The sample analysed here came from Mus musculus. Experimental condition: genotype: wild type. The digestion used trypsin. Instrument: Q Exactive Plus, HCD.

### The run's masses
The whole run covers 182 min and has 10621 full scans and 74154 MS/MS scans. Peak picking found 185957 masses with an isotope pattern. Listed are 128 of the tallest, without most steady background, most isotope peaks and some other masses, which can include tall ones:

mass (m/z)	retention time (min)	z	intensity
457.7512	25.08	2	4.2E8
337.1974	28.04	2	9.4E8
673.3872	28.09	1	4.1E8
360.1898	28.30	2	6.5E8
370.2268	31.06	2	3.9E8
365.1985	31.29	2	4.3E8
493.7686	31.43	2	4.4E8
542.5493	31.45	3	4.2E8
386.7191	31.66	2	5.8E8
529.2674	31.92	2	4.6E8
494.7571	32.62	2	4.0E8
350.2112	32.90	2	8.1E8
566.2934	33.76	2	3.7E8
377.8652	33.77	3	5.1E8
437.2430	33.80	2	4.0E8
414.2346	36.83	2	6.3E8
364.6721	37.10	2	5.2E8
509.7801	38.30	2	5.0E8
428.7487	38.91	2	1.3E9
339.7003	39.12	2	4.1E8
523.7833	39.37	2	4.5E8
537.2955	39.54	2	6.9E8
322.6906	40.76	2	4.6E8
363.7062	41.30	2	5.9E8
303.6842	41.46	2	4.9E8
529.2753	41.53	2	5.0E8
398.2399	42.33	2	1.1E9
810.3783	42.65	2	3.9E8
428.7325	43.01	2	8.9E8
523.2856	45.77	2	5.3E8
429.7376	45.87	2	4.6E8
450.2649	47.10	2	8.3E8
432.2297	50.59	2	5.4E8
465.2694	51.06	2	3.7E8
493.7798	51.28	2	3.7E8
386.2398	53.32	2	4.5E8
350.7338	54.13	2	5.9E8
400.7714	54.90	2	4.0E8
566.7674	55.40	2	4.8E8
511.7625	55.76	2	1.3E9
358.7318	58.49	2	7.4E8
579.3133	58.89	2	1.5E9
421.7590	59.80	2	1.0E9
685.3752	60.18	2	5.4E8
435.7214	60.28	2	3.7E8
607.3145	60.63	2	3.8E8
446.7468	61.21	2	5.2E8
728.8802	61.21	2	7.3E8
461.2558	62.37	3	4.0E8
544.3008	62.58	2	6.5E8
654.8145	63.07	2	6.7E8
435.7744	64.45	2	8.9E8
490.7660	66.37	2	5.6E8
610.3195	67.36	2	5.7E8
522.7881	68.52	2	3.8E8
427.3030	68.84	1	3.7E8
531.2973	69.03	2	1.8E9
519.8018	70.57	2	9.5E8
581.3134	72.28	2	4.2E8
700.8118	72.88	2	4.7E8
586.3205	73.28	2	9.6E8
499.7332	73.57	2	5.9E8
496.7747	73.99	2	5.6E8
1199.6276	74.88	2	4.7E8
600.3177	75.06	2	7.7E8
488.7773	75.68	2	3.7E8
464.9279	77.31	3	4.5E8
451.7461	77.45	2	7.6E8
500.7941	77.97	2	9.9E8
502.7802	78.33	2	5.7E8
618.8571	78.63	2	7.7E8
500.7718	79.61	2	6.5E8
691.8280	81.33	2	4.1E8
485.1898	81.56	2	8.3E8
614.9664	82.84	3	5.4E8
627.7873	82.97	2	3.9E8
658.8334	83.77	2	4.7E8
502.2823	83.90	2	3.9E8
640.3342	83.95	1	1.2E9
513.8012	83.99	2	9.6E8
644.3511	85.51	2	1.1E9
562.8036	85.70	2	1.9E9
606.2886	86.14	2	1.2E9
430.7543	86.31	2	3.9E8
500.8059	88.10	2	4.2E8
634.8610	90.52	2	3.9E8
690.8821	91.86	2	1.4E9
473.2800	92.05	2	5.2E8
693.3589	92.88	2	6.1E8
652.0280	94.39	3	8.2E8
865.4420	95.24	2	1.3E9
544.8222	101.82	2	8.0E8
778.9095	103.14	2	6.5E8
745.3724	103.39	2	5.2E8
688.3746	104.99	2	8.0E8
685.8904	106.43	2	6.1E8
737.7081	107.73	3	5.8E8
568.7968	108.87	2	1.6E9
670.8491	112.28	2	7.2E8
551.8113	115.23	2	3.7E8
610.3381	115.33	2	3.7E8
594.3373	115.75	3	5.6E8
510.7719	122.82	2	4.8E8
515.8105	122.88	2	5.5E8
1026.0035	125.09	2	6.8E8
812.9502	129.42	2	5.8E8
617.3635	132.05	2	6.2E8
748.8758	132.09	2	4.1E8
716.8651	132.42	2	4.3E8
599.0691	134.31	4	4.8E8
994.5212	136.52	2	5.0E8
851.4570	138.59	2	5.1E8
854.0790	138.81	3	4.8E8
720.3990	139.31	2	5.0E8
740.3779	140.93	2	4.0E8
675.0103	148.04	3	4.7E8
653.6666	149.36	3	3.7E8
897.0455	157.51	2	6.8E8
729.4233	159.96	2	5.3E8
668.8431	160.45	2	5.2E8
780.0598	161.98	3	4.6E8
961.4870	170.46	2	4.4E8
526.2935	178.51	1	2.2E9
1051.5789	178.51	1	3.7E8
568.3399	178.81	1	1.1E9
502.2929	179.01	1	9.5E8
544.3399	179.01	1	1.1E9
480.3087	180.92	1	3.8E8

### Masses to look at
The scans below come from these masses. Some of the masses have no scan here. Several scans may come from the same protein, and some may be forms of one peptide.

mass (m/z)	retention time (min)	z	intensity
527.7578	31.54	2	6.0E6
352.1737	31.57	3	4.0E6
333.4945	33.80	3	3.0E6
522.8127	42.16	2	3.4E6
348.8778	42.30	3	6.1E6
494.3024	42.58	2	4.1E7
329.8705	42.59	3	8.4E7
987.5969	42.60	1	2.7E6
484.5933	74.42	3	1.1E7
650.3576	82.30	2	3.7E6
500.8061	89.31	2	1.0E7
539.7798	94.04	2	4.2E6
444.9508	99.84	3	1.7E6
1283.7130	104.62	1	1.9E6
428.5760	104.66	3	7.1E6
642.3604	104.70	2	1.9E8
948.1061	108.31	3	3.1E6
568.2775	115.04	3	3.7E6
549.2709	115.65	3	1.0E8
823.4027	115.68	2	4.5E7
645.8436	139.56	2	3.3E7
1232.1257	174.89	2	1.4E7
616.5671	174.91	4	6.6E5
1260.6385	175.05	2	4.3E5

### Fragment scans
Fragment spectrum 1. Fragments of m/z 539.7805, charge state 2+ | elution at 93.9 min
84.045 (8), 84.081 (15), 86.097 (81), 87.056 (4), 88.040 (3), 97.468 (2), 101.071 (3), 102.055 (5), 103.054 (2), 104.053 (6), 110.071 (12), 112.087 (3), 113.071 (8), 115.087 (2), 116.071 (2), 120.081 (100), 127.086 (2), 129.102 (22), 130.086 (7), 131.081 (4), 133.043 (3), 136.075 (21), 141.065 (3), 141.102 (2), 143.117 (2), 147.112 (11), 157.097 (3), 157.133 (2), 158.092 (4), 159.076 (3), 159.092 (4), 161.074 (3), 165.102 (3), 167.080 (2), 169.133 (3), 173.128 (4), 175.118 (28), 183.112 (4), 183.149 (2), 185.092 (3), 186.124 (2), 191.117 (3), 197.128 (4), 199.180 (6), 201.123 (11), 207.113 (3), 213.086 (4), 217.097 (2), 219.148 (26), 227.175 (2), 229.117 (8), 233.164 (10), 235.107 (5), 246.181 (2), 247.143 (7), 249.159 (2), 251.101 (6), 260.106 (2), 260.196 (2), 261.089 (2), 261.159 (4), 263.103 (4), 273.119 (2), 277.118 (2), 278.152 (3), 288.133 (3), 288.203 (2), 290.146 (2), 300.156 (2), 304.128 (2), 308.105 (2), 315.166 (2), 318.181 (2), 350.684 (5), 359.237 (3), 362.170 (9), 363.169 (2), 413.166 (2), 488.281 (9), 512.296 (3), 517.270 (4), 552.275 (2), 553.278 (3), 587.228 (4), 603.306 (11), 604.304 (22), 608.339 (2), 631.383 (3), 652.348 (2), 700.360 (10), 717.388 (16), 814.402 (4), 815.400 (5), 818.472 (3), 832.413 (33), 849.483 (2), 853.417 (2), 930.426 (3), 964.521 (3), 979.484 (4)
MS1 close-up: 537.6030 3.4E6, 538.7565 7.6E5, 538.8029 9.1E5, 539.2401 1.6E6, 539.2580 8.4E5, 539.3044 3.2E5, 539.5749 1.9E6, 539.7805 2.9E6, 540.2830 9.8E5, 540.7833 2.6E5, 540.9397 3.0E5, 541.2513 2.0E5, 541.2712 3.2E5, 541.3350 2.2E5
Proposed sequence: VFDISNLDR
Assignment confidence: 0.99
Fragment matches: 175.118 is y1 +R, 290.146 is y2 +D, 517.270 is y4 +NL, 604.304 is y5 +S, 717.388 is y6 +I, 832.413 is y7 +D, 979.484 is y8 +F, 247.143 is b2 +VF, 362.170 is b3 +D, 158.092 is y1-NH3, 273.119 is y2-NH3, 700.360 is y6-NH3, 350.684 is y6-NH3(2+), 814.402 is y7-H2O, 219.148 is a2, 173.128 is int(IS-CO), 183.112 is int(IS-H2O), 201.123 is int(IS), 229.117 is int(DI), 235.107 is int(FD-CO), 263.103 is int(FD), 315.166 is int(ISN), 86.097 is imm(L/I), 87.056 is imm(N), 88.040 is imm(D), 112.087 is imm(R-NH3), 120.081 is imm(F)

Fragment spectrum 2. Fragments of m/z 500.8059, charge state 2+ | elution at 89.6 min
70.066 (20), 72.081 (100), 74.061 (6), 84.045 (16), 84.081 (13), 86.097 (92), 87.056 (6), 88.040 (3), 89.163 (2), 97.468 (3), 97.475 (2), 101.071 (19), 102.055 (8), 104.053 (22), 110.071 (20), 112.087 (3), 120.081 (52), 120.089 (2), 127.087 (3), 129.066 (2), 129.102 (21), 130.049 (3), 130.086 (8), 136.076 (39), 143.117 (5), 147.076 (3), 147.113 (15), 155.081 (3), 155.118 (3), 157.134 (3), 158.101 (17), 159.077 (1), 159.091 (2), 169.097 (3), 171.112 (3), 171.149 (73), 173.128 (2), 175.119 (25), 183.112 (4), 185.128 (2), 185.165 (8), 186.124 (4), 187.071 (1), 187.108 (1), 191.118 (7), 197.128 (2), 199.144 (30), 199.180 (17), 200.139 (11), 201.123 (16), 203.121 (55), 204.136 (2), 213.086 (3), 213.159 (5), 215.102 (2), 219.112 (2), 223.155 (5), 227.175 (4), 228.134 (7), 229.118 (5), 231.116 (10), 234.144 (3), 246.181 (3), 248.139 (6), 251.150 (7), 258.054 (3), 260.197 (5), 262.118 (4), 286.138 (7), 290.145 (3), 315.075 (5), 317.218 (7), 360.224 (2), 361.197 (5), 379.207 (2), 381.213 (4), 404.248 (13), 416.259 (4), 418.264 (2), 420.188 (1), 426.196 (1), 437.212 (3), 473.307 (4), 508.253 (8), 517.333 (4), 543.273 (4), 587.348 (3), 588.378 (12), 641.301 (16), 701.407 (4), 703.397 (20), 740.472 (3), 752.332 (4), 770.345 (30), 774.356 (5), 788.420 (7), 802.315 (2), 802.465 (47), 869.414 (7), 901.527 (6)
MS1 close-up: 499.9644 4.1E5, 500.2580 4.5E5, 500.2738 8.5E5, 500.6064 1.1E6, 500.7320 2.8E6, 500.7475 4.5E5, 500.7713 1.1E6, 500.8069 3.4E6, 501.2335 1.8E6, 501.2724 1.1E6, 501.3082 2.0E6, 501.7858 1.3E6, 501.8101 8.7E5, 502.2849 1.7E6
Proposed sequence: VVVDALSGLK
Assignment confidence: 0.99
Fragment matches: 147.113 is y1 +K, 260.197 is y2 +L, 317.218 is y3 +G, 404.248 is y4 +S, 517.333 is y5 +L, 703.397 is y7 +DA, 802.465 is y8 +V, 901.527 is y9 +V, 199.144 is b2 +VV, 129.102 is y1-H2O, 130.086 is y1-NH3, 171.149 is a2, 286.138 is int(VDA), 72.081 is imm(V), 84.081 is imm(K-NH3), 86.097 is imm(L/I), 88.040 is imm(D)
Probably mixed in: HLQEYQDLLNVK, 3+, precursor 500.60. Ions: 246.181 is y2, 251.150 is b2, 360.224 is y3, 379.207 is b3, 473.307 is y4, 508.253 is b4

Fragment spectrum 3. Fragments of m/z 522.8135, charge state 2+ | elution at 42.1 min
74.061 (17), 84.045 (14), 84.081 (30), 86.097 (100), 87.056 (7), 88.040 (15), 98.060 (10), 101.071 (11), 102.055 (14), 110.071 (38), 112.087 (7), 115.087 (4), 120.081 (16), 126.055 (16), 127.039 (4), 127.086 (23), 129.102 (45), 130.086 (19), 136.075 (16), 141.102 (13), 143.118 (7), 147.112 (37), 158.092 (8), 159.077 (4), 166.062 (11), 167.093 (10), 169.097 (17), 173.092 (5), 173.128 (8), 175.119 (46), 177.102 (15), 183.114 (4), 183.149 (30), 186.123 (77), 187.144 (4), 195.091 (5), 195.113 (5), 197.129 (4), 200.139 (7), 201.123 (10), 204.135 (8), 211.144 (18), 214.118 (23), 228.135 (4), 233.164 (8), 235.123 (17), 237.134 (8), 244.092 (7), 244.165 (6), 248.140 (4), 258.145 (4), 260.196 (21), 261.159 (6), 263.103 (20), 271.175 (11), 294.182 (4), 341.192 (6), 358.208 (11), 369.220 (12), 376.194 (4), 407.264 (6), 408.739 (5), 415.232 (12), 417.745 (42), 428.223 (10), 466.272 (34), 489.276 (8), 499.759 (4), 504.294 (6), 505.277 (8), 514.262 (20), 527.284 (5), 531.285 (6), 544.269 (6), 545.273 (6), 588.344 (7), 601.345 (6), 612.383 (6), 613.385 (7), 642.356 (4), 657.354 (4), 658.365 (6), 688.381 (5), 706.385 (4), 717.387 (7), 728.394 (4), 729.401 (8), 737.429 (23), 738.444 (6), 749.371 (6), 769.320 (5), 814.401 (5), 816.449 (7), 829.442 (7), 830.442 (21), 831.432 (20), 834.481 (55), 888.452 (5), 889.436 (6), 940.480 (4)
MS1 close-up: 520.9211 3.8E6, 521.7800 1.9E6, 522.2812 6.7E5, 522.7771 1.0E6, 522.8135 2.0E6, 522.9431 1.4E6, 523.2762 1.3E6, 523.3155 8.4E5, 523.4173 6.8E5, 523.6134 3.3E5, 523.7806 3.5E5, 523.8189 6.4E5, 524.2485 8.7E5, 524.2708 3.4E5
Proposed sequence: IPPPLVH(cam)SK
Assignment confidence: 0.70
Fragment matches: 147.112 is y1 +K, 428.223 is y3 +H(cam)S, 737.429 is y6 +PLV, 369.220 is y6(2+), 834.481 is y7 +P, 417.745 is y7(2+), 466.272 is y8(2+) +P, 211.144 is b2 +IP, 129.102 is y1-H2O, 130.086 is y1-NH3, 408.739 is y7-H2O(2+), 183.149 is a2, 407.264 is int(PPLV), 504.294 is int(PLVH(cam)), 601.345 is int(PPLVH(cam)), 84.081 is imm(K-NH3), 86.097 is imm(L/I), 110.071 is imm(H)

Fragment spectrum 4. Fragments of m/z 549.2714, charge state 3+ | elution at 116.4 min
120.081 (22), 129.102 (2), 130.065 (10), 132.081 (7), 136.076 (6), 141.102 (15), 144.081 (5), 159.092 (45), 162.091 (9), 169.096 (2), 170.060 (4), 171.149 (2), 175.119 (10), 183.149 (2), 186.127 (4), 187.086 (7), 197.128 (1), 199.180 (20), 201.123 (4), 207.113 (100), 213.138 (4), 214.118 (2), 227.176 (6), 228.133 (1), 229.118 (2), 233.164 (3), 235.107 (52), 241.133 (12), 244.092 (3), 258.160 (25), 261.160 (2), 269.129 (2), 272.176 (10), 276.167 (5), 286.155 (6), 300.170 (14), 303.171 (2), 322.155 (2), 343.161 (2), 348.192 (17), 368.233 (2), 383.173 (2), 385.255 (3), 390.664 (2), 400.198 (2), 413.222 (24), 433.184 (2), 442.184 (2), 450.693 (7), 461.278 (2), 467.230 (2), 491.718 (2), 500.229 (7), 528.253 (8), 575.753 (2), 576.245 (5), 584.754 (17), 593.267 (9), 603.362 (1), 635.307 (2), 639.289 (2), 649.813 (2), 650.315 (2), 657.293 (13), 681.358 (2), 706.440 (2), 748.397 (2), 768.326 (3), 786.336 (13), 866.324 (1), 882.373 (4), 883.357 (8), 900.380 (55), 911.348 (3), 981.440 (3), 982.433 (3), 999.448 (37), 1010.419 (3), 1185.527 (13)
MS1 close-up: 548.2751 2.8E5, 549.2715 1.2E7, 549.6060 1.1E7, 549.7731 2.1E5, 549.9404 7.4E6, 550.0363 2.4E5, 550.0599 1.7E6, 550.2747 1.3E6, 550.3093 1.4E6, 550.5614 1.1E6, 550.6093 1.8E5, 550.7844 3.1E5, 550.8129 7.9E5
Proposed sequence: SFLIWVNEEDHTR
Assignment confidence: 0.99
Fragment matches: 175.119 is y1 +R, 276.167 is y2 +T, 413.222 is y3 +H, 528.253 is y4 +D, 657.293 is y5 +E, 786.336 is y6 +E, 900.380 is y7 +N, 450.693 is y7(2+), 999.448 is y8 +V, 500.229 is y8(2+), 1185.527 is y9 +W, 593.267 is y9(2+), 649.813 is y10(2+) +I, 235.107 is b2 +SF, 348.192 is b3 +L, 461.278 is b4 +I, 639.289 is y5-H2O, 768.326 is y6-H2O, 882.373 is y7-H2O, 883.357 is y7-NH3, 442.184 is y7-NH3(2+), 981.440 is y8-H2O, 491.718 is y8-NH3(2+), 584.754 is y9-NH3(2+), 199.180 is int(LI-CO), 214.118 is int(VN), 227.176 is int(LI), 233.164 is int(FL-CO), 244.092 is int(NE), 258.160 is int(WV-CO), 261.160 is int(FL), 272.176 is int(IW-CO), 286.155 is int(WV), 300.170 is int(IW), 343.161 is int(VNE), 400.198 is int(WVN), 120.081 is imm(F), 159.092 is imm(W), 650.315 is y10(2+) 13C

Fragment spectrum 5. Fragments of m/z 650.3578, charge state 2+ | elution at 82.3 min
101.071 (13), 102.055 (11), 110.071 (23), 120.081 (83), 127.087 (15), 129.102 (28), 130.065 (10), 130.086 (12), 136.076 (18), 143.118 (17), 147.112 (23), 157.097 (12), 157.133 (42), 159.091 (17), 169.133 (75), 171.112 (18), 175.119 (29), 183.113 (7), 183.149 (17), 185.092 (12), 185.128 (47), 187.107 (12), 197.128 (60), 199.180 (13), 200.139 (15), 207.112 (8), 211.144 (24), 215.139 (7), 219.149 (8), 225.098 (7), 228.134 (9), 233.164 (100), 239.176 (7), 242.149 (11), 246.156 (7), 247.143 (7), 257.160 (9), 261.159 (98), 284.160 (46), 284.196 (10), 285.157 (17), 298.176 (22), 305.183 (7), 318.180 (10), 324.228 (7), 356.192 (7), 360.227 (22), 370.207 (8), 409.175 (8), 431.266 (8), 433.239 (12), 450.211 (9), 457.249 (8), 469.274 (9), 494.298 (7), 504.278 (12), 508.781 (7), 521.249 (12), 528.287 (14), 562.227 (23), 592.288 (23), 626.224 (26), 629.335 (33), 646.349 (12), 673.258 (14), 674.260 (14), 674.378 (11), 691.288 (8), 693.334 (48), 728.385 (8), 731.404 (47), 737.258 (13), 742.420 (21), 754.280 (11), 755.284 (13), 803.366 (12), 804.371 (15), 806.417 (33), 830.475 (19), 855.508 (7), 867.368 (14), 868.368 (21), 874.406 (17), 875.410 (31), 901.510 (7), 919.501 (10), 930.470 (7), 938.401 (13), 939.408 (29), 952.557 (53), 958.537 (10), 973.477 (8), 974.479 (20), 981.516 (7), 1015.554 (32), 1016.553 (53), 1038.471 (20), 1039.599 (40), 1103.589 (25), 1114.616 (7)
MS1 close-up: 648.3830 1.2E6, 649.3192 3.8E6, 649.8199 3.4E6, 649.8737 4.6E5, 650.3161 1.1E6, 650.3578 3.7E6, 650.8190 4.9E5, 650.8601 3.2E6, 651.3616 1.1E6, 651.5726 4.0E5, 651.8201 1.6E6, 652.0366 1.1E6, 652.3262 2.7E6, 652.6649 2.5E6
Proposed sequence: PVSPLLTAAGM(ox)AR
Assignment confidence: 0.99
Fragment matches: 175.119 is y1 +R, 246.156 is y2 +A, 450.211 is y4 +GM(ox), 521.249 is y5 +A, 592.288 is y6 +A, 693.334 is y7 +T, 806.417 is y8 +L, 919.501 is y9 +L, 1016.553 is y10 +P, 508.781 is y10(2+), 1103.589 is y11 +S, 197.128 is b2 +PV, 284.160 is b3 +S, 494.298 is b5 +PL, 457.249 is y5-CH4SO, 528.287 is y6-CH4SO, 629.335 is y7-CH4SO, 742.420 is y8-CH4SO, 855.508 is y9-CH4SO, 952.557 is y10-CH4SO, 169.133 is a2, 298.176 is int(SPL), 324.228 is int(PLL)

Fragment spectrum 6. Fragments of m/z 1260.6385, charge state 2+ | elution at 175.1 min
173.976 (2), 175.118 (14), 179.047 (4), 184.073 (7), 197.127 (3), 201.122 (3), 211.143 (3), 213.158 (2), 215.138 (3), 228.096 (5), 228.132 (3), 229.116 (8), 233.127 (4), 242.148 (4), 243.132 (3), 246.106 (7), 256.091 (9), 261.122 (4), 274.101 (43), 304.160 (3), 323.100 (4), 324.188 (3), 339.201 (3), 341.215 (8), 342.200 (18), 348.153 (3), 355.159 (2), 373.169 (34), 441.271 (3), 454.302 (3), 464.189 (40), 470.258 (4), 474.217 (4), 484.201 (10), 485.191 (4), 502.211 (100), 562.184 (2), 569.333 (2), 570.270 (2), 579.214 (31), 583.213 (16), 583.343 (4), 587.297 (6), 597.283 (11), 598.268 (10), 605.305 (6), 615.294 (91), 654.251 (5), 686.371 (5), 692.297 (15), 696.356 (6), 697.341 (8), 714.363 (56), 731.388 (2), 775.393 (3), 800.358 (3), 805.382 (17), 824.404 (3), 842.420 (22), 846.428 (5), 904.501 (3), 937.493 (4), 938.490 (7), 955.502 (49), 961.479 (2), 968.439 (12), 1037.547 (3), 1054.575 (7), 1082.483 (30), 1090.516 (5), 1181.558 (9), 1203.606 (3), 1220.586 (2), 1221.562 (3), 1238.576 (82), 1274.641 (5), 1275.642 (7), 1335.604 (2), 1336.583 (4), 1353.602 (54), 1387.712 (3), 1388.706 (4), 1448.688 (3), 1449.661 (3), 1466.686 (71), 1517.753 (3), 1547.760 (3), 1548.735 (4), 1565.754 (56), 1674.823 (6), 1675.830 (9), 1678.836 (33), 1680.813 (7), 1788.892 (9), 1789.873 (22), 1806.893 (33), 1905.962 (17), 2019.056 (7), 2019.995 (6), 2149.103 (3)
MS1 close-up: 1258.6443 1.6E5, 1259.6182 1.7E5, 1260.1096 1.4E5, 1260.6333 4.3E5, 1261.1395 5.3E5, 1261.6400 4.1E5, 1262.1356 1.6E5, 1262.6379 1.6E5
Proposed sequence: SE(cam)VELVQLVIDGVNYLIDC(cam)ER
Assignment confidence: 0.40
Runners-up: (cam)-SEVELVQLVIDGVNYLIDC(cam)ER (prob. 0.20)
Fragment matches (first sequence): 175.118 is y1 +R, 304.160 is y2 +E, 464.189 is y3 +C(cam), 579.214 is y4 +D, 692.297 is y5 +I, 805.382 is y6 +L, 968.439 is y7 +Y, 1082.483 is y8 +N, 1181.558 is y9 +V, 1238.576 is y10 +G, 1353.602 is y11 +D, 1466.686 is y12 +I, 1565.754 is y13 +V, 1678.836 is y14 +L, 1806.893 is y15 +Q, 1905.962 is y16 +V, 2019.056 is y17 +L, 274.101 is b2 +SE(cam), 373.169 is b3 +V, 502.211 is b4 +E, 615.294 is b5 +L, 714.363 is b6 +V, 842.420 is b7 +Q, 955.502 is b8 +L, 1054.575 is b9 +V, 562.184 is y4-NH3, 1336.583 is y11-NH3, 1448.688 is y12-H2O, 1449.661 is y12-NH3, 1548.735 is y13-NH3, 1788.892 is y15-H2O, 1789.873 is y15-NH3, 256.091 is b2-H2O, 355.159 is b3-H2O, 484.201 is b4-H2O, 597.283 is b5-H2O, 696.356 is b6-H2O, 824.404 is b7-H2O, 937.493 is b8-H2O, 1037.547 is b9-NH3, 246.106 is a2, 474.217 is a4, 587.297 is a5, 686.371 is a6, 201.122 is int(VE-CO), 213.158 is int(LV), 215.138 is int(EL-CO), 228.132 is int(VQ), 229.116 is int(VE), 242.148 is int(QL), 243.132 is int(EL), 324.188 is int(VEL-H2O), 341.215 is int(LVQ), 342.200 is int(VEL), 441.271 is int(VELV), 454.302 is int(LVQL), 470.258 is int(ELVQ)

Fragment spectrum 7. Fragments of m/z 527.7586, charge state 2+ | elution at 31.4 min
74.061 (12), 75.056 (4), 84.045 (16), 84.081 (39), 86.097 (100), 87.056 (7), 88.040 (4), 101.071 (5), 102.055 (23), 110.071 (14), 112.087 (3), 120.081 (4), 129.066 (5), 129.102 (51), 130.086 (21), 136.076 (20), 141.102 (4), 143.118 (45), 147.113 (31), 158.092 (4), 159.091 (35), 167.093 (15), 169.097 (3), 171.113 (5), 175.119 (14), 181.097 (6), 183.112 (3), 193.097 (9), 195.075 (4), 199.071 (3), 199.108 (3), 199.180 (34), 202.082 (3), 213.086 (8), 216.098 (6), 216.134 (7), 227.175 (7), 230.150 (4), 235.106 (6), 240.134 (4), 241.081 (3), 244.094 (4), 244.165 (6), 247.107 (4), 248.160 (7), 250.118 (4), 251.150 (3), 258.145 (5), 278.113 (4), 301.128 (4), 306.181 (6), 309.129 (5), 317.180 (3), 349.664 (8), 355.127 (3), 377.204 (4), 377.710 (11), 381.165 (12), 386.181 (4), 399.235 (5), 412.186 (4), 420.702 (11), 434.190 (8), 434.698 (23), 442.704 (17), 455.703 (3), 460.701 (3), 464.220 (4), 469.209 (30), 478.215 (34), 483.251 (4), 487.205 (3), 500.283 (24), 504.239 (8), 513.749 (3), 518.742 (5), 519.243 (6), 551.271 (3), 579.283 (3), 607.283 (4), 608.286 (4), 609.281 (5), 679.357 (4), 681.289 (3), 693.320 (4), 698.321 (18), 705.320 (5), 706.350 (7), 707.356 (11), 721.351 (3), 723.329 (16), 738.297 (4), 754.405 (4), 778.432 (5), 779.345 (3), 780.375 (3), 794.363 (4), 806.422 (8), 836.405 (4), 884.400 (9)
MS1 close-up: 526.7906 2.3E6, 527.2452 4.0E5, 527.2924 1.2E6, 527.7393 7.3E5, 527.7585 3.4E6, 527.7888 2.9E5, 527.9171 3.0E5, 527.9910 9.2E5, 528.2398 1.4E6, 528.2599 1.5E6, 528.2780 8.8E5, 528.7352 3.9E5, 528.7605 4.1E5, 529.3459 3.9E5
Proposed sequence: GIWH(cam)NNEK
Assignment confidence: 0.90
Fragment matches: 147.113 is y1 +K, 504.239 is y4 +NNE, 698.321 is y5 +H(cam), 349.664 is y5(2+), 884.400 is y6 +W, 442.704 is y6(2+), 171.113 is b2 +GI, 551.271 is b4 +WH(cam), 129.102 is y1-H2O, 130.086 is y1-NH3, 258.145 is y2-H2O, 681.289 is y5-NH3, 434.190 is y6-NH3(2+), 143.118 is a2, 519.243 is parent-NH3(2+), 84.045 is imm(E-H2O), 84.081 is imm(K-NH3), 86.097 is imm(L/I), 87.056 is imm(N), 102.055 is imm(E), 110.071 is imm(H), 159.091 is imm(W)

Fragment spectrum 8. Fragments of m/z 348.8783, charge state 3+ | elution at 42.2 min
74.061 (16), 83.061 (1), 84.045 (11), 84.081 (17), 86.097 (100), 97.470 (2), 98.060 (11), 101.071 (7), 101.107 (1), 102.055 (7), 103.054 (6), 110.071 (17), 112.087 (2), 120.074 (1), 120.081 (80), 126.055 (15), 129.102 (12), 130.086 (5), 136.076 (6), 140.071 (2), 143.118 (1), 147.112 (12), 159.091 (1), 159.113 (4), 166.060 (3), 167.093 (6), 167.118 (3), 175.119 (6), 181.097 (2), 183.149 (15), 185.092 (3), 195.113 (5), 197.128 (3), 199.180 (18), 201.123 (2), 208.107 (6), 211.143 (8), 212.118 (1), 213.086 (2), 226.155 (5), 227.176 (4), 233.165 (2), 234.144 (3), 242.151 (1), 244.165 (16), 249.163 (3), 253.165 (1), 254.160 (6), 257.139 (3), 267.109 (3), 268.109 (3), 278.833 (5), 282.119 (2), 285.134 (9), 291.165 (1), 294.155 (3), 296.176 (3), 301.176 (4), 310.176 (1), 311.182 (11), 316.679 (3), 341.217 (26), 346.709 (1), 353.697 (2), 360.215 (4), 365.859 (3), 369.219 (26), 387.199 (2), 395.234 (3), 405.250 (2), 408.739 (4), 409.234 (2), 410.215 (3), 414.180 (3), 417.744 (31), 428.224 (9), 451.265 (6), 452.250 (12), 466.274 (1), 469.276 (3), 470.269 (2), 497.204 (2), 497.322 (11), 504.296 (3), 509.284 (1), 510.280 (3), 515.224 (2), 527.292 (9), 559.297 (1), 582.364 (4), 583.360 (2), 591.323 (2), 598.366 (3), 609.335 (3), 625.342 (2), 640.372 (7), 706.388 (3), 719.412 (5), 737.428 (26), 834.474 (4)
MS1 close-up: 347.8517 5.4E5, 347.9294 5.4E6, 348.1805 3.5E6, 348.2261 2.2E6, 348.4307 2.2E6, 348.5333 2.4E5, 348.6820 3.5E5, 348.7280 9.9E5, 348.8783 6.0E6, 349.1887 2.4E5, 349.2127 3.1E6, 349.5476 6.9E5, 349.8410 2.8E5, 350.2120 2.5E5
Proposed sequence: IPPPLVH(cam)SK
Assignment confidence: 0.75
Fragment matches: 147.112 is y1 +K, 74.061 is y1(2+), 234.144 is y2 +S, 428.224 is y3 +H(cam), 527.292 is y4 +V, 640.372 is y5 +L, 737.428 is y6 +P, 369.219 is y6(2+), 834.474 is y7 +P, 417.744 is y7(2+), 278.833 is y7(3+), 466.274 is y8(2+) +P, 311.182 is y8(3+), 211.143 is b2 +IP, 405.250 is b4 +PP, 129.102 is y1-H2O, 130.086 is y1-NH3, 410.215 is y3-H2O, 509.284 is y4-H2O, 719.412 is y6-H2O, 360.215 is y6-H2O(2+), 408.739 is y7-H2O(2+), 409.234 is y7-NH3(2+), 183.149 is a2, 167.118 is int(PP-CO), 195.113 is int(PP), 282.119 is int(H(cam)S), 294.155 is int(VH(cam)), 591.323 is int(PLVH(cam)S), 84.081 is imm(K-NH3), 86.097 is imm(L/I), 101.107 is imm(K), 110.071 is imm(H)

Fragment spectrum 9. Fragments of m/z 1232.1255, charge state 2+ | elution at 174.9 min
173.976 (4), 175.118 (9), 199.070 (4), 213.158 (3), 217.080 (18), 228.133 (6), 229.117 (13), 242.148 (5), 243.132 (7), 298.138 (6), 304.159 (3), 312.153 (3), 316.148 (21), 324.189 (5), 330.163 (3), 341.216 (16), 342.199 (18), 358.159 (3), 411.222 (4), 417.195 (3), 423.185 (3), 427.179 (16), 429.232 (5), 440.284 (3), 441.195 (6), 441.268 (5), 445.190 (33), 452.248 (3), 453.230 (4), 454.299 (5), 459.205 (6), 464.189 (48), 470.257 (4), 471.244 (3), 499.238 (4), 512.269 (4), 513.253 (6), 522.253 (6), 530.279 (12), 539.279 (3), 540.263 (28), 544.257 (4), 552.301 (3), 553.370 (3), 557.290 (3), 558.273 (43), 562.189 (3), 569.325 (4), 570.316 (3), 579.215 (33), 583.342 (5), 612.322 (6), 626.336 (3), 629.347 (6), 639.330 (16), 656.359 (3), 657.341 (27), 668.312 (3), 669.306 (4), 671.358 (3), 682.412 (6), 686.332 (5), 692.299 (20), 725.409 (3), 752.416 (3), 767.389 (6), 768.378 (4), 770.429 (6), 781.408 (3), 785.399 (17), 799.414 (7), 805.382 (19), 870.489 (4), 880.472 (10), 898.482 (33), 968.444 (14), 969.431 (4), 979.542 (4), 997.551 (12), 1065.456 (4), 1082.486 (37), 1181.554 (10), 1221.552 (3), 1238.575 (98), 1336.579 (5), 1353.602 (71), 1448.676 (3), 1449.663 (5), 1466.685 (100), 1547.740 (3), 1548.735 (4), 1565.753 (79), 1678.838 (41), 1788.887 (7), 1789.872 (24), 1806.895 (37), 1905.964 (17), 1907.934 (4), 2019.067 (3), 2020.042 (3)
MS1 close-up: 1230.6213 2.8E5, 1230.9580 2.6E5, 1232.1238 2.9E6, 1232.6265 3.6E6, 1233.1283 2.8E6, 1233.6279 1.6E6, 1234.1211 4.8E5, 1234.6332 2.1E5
Proposed sequence: SEVELVQLVIDGVNYLIDC(cam)ER
Assignment confidence: 0.99
Fragment matches: 175.118 is y1 +R, 304.159 is y2 +E, 464.189 is y3 +C(cam), 579.215 is y4 +D, 692.299 is y5 +I, 805.382 is y6 +L, 968.444 is y7 +Y, 1082.486 is y8 +N, 1181.554 is y9 +V, 1238.575 is y10 +G, 1353.602 is y11 +D, 1466.685 is y12 +I, 1565.753 is y13 +V, 1678.838 is y14 +L, 1806.895 is y15 +Q, 1905.964 is y16 +V, 217.080 is b2 +SE, 316.148 is b3 +V, 445.190 is b4 +E, 558.273 is b5 +L, 657.341 is b6 +V, 785.399 is b7 +Q, 898.482 is b8 +L, 997.551 is b9 +V, 562.189 is y4-NH3, 1065.456 is y8-NH3, 1221.552 is y10-NH3, 1336.579 is y11-NH3, 1448.676 is y12-H2O, 1449.663 is y12-NH3, 1547.740 is y13-H2O, 1548.735 is y13-NH3, 1788.887 is y15-H2O, 1789.872 is y15-NH3, 199.070 is b2-H2O, 298.138 is b3-H2O, 427.179 is b4-H2O, 540.263 is b5-H2O, 639.330 is b6-H2O, 767.389 is b7-H2O, 768.378 is b7-NH3, 880.472 is b8-H2O, 979.542 is b9-H2O, 417.195 is a4, 530.279 is a5, 629.347 is a6, 870.489 is a8, 213.158 is int(LV), 228.133 is int(VQ), 229.117 is int(EV), 242.148 is int(QL), 243.132 is int(EL), 324.189 is int(VEL-H2O), 341.216 is int(LVQ), 342.199 is int(VEL), 358.159 is int(EVE), 440.284 is int(VQLV), 441.268 is int(VELV), 454.299 is int(LVQL), 470.257 is int(ELVQ), 471.244 is int(EVEL)

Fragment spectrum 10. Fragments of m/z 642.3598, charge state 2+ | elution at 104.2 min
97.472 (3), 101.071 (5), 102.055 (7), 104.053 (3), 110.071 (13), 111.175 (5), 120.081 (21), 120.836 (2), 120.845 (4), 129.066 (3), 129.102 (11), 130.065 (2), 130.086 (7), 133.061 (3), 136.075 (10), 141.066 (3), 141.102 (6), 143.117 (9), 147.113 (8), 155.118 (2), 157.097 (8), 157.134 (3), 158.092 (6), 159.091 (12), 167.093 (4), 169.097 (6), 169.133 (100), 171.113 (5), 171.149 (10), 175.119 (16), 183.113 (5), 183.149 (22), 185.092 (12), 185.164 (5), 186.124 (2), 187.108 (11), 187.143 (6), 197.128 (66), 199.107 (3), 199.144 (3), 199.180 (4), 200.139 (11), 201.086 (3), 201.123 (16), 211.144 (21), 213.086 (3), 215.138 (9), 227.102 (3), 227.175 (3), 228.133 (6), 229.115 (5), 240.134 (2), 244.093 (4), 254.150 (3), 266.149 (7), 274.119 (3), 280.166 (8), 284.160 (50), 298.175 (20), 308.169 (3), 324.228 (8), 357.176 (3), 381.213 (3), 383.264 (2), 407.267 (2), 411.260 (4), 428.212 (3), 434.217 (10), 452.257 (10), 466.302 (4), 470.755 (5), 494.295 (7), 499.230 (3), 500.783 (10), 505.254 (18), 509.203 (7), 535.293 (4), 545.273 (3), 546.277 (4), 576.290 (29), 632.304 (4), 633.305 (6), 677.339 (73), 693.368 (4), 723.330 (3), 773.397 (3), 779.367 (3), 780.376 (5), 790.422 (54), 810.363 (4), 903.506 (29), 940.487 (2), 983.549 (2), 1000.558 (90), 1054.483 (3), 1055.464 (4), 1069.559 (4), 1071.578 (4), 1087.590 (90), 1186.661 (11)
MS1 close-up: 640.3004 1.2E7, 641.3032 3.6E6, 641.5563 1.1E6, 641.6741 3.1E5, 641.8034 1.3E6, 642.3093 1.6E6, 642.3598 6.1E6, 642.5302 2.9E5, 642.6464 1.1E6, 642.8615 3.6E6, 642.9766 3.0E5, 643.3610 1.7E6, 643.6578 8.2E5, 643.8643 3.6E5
Relative to scan 5, the neutral mass is about 16.00 Da lighter. The peaks in common include scan 5's b2, b3, b5 and y1. Moved by the same mass: that scan's y4 to 434.217, y5 to 505.254, y6 to 576.290, y7 to 677.339, y8 to 790.422.
Proposed sequence: PVSPLLTAAGMAR
Assignment confidence: 0.99
Fragment matches: 175.119 is y1 +R, 434.217 is y4 +GMA, 505.254 is y5 +A, 576.290 is y6 +A, 677.339 is y7 +T, 790.422 is y8 +L, 903.506 is y9 +L, 452.257 is y9(2+), 1000.558 is y10 +P, 500.783 is y10(2+), 1087.590 is y11 +S, 1186.661 is y12 +V, 197.128 is b2 +PV, 284.160 is b3 +S, 381.213 is b4 +P, 494.295 is b5 +L, 158.092 is y1-NH3, 773.397 is y8-NH3, 535.293 is y11-H2O(2+), 266.149 is b3-H2O, 169.133 is a2, 466.302 is a5, 101.071 is int(AG-CO), 129.066 is int(AG), 157.097 is int(SP-CO), 169.097 is int(VS-H2O), 183.149 is int(PL-CO), 185.092 is int(SP), 187.108 is int(VS), 187.143 is int(LT-CO), 199.180 is int(LL-CO), 211.144 is int(PL), 215.138 is int(LT), 227.175 is int(LL), 280.166 is int(SPL-H2O), 298.175 is int(SPL), 324.228 is int(PLL), 411.260 is int(SPLL), 104.053 is imm(M)

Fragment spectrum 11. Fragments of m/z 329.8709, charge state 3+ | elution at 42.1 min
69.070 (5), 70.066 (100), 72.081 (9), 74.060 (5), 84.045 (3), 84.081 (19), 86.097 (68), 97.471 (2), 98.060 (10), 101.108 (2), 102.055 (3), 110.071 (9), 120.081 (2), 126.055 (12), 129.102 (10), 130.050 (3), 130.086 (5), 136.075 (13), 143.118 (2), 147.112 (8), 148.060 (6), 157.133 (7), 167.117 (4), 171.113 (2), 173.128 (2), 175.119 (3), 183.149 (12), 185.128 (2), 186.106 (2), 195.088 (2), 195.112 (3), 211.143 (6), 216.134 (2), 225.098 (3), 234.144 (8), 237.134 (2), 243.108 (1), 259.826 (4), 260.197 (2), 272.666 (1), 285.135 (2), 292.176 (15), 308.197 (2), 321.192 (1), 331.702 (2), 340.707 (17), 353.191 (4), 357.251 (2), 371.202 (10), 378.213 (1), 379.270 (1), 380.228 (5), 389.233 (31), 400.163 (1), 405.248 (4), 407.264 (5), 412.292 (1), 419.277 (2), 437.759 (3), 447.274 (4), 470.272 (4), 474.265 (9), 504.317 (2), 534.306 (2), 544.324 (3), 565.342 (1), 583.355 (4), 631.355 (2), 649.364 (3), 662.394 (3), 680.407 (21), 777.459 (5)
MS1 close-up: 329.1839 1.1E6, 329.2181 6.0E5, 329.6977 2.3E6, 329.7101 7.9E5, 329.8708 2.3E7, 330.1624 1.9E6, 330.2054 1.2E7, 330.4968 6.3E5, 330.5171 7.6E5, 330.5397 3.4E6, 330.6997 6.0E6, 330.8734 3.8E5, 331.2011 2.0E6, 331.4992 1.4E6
Proposed sequence: IPPPLVHSK
Assignment confidence: 0.99
Fragment matches: 147.112 is y1 +K, 74.060 is y1(2+), 234.144 is y2 +S, 371.202 is y3 +H, 186.106 is y3(2+), 470.272 is y4 +V, 583.355 is y5 +L, 680.407 is y6 +P, 340.707 is y6(2+), 777.459 is y7 +P, 389.233 is y7(2+), 259.826 is y7(3+), 437.759 is y8(2+) +P, 292.176 is y8(3+), 211.143 is b2 +IP, 308.197 is b3 +P, 405.248 is b4 +P, 129.102 is y1-H2O, 130.086 is y1-NH3, 216.134 is y2-H2O, 353.191 is y3-H2O, 565.342 is y5-H2O, 662.394 is y6-H2O, 331.702 is y6-H2O(2+), 380.228 is y7-H2O(2+), 183.149 is a2, 167.117 is int(PP-CO), 195.112 is int(PP), 225.098 is int(HS), 237.134 is int(VH), 407.264 is int(PPLV), 447.274 is int(PLVH), 504.317 is int(PPPLV), 544.324 is int(PPLVH), 631.355 is int(PPLVHS), 70.066 is imm(P), 72.081 is imm(V), 84.081 is imm(K-NH3), 86.097 is imm(L/I), 101.108 is imm(K), 110.071 is imm(H)

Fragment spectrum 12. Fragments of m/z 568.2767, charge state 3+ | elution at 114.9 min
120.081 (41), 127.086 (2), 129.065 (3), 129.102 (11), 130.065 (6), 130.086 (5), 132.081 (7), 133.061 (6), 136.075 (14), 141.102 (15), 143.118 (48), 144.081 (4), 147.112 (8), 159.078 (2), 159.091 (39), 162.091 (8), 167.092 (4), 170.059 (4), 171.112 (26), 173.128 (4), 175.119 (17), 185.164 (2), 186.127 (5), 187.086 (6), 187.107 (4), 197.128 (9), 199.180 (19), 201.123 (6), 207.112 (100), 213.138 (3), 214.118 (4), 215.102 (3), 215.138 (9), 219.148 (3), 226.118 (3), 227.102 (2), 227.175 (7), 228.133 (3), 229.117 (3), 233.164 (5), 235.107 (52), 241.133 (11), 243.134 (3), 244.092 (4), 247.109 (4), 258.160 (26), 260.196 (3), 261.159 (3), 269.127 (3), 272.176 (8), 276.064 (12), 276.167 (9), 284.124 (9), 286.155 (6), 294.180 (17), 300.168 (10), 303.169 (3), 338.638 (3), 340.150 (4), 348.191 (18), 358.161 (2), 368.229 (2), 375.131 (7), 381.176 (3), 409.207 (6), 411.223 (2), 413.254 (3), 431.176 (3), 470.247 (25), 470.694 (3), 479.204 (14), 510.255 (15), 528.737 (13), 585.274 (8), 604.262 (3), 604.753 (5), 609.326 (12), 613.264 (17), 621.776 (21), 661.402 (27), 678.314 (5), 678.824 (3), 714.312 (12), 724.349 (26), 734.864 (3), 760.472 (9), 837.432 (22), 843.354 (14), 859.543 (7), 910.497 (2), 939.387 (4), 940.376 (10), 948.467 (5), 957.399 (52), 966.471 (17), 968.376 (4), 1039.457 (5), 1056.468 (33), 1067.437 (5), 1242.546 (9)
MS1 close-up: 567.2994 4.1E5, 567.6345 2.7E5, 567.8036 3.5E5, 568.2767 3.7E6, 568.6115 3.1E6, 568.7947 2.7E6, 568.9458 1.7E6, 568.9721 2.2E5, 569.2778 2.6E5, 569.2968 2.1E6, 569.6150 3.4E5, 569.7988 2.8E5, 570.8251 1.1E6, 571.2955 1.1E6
Compared with scan 4, the neutral mass is about 57.02 Da heavier. Shared peaks include that scan's b2, b3, y1 and y2. Shifted by that mass: that scan's y3 to 470.247, y4 to 585.274, y5 to 714.312, y6 to 843.354, y7 to 957.399.
Proposed sequence: SFLIWVNEEDH(cam)TR
Assignment confidence: 0.90
Fragment matches: 175.119 is y1 +R, 276.167 is y2 +T, 470.247 is y3 +H(cam), 585.274 is y4 +D, 714.312 is y5 +E, 843.354 is y6 +E, 957.399 is y7 +N, 479.204 is y7(2+), 1056.468 is y8 +V, 528.737 is y8(2+), 1242.546 is y9 +W, 621.776 is y9(2+), 678.314 is y10(2+) +I, 734.864 is y11(2+) +L, 235.107 is b2 +SF, 348.191 is b3 +L, 939.387 is y7-H2O, 940.376 is y7-NH3, 470.694 is y7-NH3(2+), 613.264 is y9-NH3(2+), 207.112 is a2, 199.180 is int(LI-CO), 214.118 is int(VN), 227.175 is int(LI), 233.164 is int(FL-CO), 244.092 is int(NE), 258.160 is int(WV-CO), 261.159 is int(FL), 272.176 is int(IW-CO), 286.155 is int(WV), 300.168 is int(IW), 413.254 is int(LIW), 120.081 is imm(F), 159.091 is imm(W)

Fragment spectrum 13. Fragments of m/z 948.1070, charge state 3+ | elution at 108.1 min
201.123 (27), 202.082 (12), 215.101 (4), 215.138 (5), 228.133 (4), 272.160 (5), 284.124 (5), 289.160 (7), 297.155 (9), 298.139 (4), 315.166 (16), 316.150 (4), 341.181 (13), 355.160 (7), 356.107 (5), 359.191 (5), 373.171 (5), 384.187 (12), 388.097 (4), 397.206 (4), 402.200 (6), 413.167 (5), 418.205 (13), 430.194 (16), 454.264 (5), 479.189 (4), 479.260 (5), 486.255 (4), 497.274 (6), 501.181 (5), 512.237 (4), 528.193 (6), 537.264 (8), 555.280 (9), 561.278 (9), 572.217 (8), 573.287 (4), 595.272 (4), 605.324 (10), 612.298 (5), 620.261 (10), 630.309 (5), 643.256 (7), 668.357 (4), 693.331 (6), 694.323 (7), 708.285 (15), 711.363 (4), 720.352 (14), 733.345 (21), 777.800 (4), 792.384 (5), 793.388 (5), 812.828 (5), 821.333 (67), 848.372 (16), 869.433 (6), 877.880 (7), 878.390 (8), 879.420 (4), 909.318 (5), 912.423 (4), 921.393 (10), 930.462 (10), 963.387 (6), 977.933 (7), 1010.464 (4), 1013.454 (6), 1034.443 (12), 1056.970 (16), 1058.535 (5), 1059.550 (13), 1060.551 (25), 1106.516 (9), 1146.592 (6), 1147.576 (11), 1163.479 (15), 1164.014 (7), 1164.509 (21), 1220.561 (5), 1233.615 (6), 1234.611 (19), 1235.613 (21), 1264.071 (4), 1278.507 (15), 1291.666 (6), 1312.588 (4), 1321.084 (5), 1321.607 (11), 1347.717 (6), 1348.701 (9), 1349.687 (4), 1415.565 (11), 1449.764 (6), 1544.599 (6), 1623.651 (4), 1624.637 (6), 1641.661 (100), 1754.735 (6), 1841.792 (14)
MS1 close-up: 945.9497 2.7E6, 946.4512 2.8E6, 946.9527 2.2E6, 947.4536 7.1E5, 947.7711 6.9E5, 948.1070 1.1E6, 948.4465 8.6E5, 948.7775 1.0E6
Proposed sequence: TVNSLN(deam)VSAISIPEHDEADDISDENR at M+1
Assignment confidence: 0.90
Fragment matches: 289.160 is y2 +NR, 418.205 is y3 +E, 620.261 is y5 +SD, 733.345 is y6 +I, 848.372 is y7 +D, 1034.443 is y9 +AD, 1163.479 is y10 +E, 1278.507 is y11 +D, 1415.565 is y12 +H, 708.285 is y12(2+), 1544.599 is y13 +E, 1641.661 is y14 +P, 821.333 is y14(2+), 1754.735 is y15 +I, 877.880 is y15(2+), 1841.792 is y16 +S, 921.393 is y16(2+), 977.933 is y17(2+) +I, 1013.454 is y18(2+) +A, 1056.970 is y19(2+) +S, 1106.516 is y20(2+) +V, 1164.014 is y21(2+) +N(deam), 1220.561 is y22(2+) +L, 1264.071 is y23(2+) +S, 1321.084 is y24(2+) +N, 201.123 is b2 +TV, 315.166 is b3 +N, 402.200 is b4 +S, 630.309 is b6 +LN(deam), 1623.651 is y14-H2O, 1624.637 is y14-NH3, 812.828 is y14-NH3(2+), 1312.588 is y24-NH3(2+), 297.155 is b3-H2O, 298.139 is b3-NH3, 384.187 is b4-H2O, 497.274 is b5-H2O, 612.298 is b6-H2O, 711.363 is b7-H2O, 869.433 is b9-H2O, 202.082 is int(NS), 215.101 is int(N(deam)V), 272.160 is int(SAI), 316.150 is int(SLN(deam)), 359.191 is int(SAIS), 373.171 is int(N(deam)VSA), 430.194 is int(NSLN(deam)), 479.189 is int(PEHD), 1164.509 is y21(2+) 13C

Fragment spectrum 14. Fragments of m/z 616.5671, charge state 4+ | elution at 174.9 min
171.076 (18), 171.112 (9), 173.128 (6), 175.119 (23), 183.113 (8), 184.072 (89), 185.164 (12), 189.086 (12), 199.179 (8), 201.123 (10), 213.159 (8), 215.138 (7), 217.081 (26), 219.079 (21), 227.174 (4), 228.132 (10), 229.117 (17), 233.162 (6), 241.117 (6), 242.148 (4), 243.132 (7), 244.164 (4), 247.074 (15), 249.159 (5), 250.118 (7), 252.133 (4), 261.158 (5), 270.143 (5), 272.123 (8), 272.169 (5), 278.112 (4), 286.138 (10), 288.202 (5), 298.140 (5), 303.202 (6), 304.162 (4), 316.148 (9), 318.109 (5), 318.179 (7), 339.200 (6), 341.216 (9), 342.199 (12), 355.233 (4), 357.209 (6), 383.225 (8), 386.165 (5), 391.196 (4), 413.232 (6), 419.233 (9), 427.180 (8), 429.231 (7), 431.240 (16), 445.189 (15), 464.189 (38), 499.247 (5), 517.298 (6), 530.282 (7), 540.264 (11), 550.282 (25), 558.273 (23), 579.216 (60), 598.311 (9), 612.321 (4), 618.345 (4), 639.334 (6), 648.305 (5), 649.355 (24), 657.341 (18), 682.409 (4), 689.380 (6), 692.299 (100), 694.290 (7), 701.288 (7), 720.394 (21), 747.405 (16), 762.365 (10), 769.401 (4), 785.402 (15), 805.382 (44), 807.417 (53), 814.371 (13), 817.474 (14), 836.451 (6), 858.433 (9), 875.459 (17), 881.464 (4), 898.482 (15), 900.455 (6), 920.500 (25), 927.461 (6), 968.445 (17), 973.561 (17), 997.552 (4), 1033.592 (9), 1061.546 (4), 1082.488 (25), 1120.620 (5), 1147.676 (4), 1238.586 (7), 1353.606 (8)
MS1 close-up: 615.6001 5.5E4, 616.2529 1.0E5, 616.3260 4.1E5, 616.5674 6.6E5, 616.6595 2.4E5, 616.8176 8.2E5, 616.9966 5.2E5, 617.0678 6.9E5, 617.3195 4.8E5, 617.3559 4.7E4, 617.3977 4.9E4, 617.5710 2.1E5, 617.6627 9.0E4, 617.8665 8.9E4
Same neutral mass as scan 9, at another charge and at about the same time. Shared peaks include scan 9's y3, y4, y5, y6, y7, y8, y10 and y11.
Proposed sequence: SEVELVQLVIDGVNYLIDC(cam)ER
Assignment confidence: 0.99
Fragment matches: 175.119 is y1 +R, 304.162 is y2 +E, 464.189 is y3 +C(cam), 579.216 is y4 +D, 692.299 is y5 +I, 805.382 is y6 +L, 968.445 is y7 +Y, 1082.488 is y8 +N, 1238.586 is y10 +GV, 1353.606 is y11 +D, 217.081 is b2 +SE, 316.148 is b3 +V, 445.189 is b4 +E, 558.273 is b5 +L, 657.341 is b6 +V, 785.402 is b7 +Q, 898.482 is b8 +L, 997.552 is b9 +V, 298.140 is b3-H2O, 427.180 is b4-H2O, 540.264 is b5-H2O, 639.334 is b6-H2O, 881.464 is b8-NH3, 189.086 is a2, 530.282 is a5, 272.123 is int(DGV), 286.138 is int(IDG), 341.216 is int(LVQ), 342.199 is int(VEL), 386.165 is int(DGVN), 391.196 is int(NYL)

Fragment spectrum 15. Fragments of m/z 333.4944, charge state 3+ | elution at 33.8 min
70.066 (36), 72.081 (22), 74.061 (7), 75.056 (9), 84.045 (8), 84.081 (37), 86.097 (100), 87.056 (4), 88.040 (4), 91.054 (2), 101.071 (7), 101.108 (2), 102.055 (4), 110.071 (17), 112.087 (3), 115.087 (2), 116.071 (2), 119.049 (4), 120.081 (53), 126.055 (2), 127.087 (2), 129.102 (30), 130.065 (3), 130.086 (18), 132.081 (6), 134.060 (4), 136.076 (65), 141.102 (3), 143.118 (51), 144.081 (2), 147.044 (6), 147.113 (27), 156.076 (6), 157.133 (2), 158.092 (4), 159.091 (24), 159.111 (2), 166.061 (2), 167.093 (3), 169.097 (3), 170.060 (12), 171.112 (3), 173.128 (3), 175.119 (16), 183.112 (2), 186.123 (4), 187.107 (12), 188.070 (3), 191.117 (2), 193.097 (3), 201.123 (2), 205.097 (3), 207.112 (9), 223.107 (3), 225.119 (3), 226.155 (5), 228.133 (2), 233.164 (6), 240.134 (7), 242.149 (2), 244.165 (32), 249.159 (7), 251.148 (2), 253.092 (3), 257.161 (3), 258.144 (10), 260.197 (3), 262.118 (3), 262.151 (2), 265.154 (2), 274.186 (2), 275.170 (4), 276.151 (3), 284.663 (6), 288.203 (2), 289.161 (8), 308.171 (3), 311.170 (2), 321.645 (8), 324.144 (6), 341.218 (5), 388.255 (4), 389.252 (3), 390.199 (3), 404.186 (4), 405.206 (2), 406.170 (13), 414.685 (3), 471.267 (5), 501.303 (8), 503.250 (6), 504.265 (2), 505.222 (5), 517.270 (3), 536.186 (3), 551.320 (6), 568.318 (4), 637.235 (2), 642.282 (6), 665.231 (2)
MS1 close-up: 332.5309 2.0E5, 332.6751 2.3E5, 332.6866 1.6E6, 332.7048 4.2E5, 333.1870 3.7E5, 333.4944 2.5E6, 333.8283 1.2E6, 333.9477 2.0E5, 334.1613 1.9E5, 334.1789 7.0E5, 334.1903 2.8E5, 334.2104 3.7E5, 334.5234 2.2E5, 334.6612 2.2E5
Relative to scan 7, the neutral mass is about 56.04 Da lighter. The peaks in common include that scan's b2 and y1. Shifted by that mass, divided by the ion's charge: scan 7's y5 to 642.282, y5(2+) to 321.645, y6(2+) to 414.685.
Proposed sequence: GIWHN(deam)NEK
Assignment confidence: 0.80
Runners-up: GIWHNN(deam)EK (prob. 0.05)
Fragment matches (first sequence): 147.113 is y1 +K, 74.061 is y1(2+), 276.151 is y2 +E, 390.199 is y3 +N, 505.222 is y4 +N(deam), 642.282 is y5 +H, 321.645 is y5(2+), 414.685 is y6(2+) +W, 171.112 is b2 +GI, 129.102 is y1-H2O, 130.086 is y1-NH3, 258.144 is y2-H2O, 406.170 is y6-NH3(2+), 143.118 is a2, 84.045 is imm(E-H2O), 84.081 is imm(K-NH3), 86.097 is imm(L/I), 87.056 is imm(N), 101.108 is imm(K), 102.055 is imm(E), 110.071 is imm(H), 159.091 is imm(W)

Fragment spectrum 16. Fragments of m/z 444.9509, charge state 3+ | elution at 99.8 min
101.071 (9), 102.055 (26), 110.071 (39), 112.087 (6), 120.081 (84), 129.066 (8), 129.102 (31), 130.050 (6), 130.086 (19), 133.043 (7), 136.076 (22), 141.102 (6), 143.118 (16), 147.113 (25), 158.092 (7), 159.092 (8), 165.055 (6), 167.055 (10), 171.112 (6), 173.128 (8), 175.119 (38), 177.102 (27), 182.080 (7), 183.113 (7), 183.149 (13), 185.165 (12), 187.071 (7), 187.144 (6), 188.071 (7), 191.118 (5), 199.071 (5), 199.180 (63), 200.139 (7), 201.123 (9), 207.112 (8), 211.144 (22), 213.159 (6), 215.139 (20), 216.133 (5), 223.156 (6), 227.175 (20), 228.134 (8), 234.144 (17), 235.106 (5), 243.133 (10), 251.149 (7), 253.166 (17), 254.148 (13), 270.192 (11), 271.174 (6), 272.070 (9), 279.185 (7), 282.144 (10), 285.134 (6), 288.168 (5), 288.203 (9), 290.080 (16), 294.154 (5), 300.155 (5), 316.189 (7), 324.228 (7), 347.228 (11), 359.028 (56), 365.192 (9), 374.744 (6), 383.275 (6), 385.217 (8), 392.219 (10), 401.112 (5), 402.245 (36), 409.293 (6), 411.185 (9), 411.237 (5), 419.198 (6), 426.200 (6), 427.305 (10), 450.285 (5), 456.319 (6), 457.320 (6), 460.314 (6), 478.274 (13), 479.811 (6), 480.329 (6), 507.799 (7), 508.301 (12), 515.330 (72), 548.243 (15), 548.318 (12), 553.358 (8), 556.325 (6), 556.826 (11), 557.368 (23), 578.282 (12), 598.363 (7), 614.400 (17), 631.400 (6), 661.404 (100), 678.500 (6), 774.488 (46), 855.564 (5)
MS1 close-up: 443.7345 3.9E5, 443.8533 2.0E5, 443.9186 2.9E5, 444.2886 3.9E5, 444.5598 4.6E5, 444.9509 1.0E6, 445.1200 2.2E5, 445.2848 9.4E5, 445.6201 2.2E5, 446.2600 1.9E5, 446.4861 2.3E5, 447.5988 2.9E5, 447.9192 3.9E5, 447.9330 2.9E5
Proposed sequence: AGVHIK(cam)LPLLSK
Assignment confidence: 0.75
Fragment matches: 147.113 is y1 +K, 234.144 is y2 +S, 347.228 is y3 +L, 460.314 is y4 +L, 557.368 is y5 +P, 279.185 is y5(2+), 855.564 is y7 +K(cam)L, 553.358 is y9(2+) +HI, 631.400 is y11(2+) +GV, 129.066 is b2 +AG, 228.134 is b3 +V, 365.192 is b4 +H, 478.274 is b5 +I, 129.102 is y1-H2O, 130.086 is y1-NH3, 216.133 is y2-H2O, 101.071 is a2, 200.139 is a3, 450.285 is a5, 110.071 is imm(H)

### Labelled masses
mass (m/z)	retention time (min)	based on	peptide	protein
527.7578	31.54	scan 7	GIWH(cam)NNEK	Ckmt1
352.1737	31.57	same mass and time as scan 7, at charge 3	GIWH(cam)NNEK	Ckmt1
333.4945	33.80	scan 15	GIWHN(deam)NEK (site uncertain)	Ckmt1
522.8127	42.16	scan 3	IPPPLVH(cam)SK (uncertain)	Ckmt1, if the peptide is right
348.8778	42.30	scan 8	IPPPLVH(cam)SK (uncertain)	Ckmt1, if the peptide is right
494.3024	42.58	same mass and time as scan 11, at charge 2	IPPPLVHSK	Ckmt1
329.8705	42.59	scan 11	IPPPLVHSK	Ckmt1
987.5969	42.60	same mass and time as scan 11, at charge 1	IPPPLVHSK	Ckmt1
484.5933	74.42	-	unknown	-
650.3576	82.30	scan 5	PVSPLLTAAGM(ox)AR	Ckmt1
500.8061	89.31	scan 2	VVVDALSGLK	Ckmt1
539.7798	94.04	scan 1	VFDISNLDR	Ckmt1
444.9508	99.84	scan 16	AGVHIK(cam)LPLLSK (uncertain)	Ckmt1, if the peptide is right
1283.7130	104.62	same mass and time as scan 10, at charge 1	PVSPLLTAAGMAR	Ckmt1
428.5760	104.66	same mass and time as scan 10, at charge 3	PVSPLLTAAGMAR	Ckmt1
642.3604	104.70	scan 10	PVSPLLTAAGMAR	Ckmt1
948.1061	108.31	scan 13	TVNSLN(deam)VSAISIPEHDEADDISDENR at M+1	Alcam
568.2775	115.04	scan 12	SFLIWVNEEDH(cam)TR	Ckmt1
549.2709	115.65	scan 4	SFLIWVNEEDHTR	Ckmt1
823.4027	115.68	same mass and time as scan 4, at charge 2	SFLIWVNEEDHTR	Ckmt1
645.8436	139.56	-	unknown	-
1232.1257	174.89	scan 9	SEVELVQLVIDGVNYLIDC(cam)ER	Ckmt1
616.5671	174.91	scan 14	SEVELVQLVIDGVNYLIDC(cam)ER	Ckmt1
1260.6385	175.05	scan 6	SE(cam)VELVQLVIDGVNYLIDC(cam)ER (only a guess)	Ckmt1, if the peptide is right

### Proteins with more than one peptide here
- Scans 1, 2, 4, 5, 7, 9, 10, 11, 12, 14 and 15: 7 peptides of Creatine kinase U-type, mitochondrial (Ckmt1, P30275). These scans cover residues 191-200, 231-243, 250-270, 367-375, 379-399 and 409-417 of its 418 residues. Scans 3, 6, 8 and 16 may belong here too.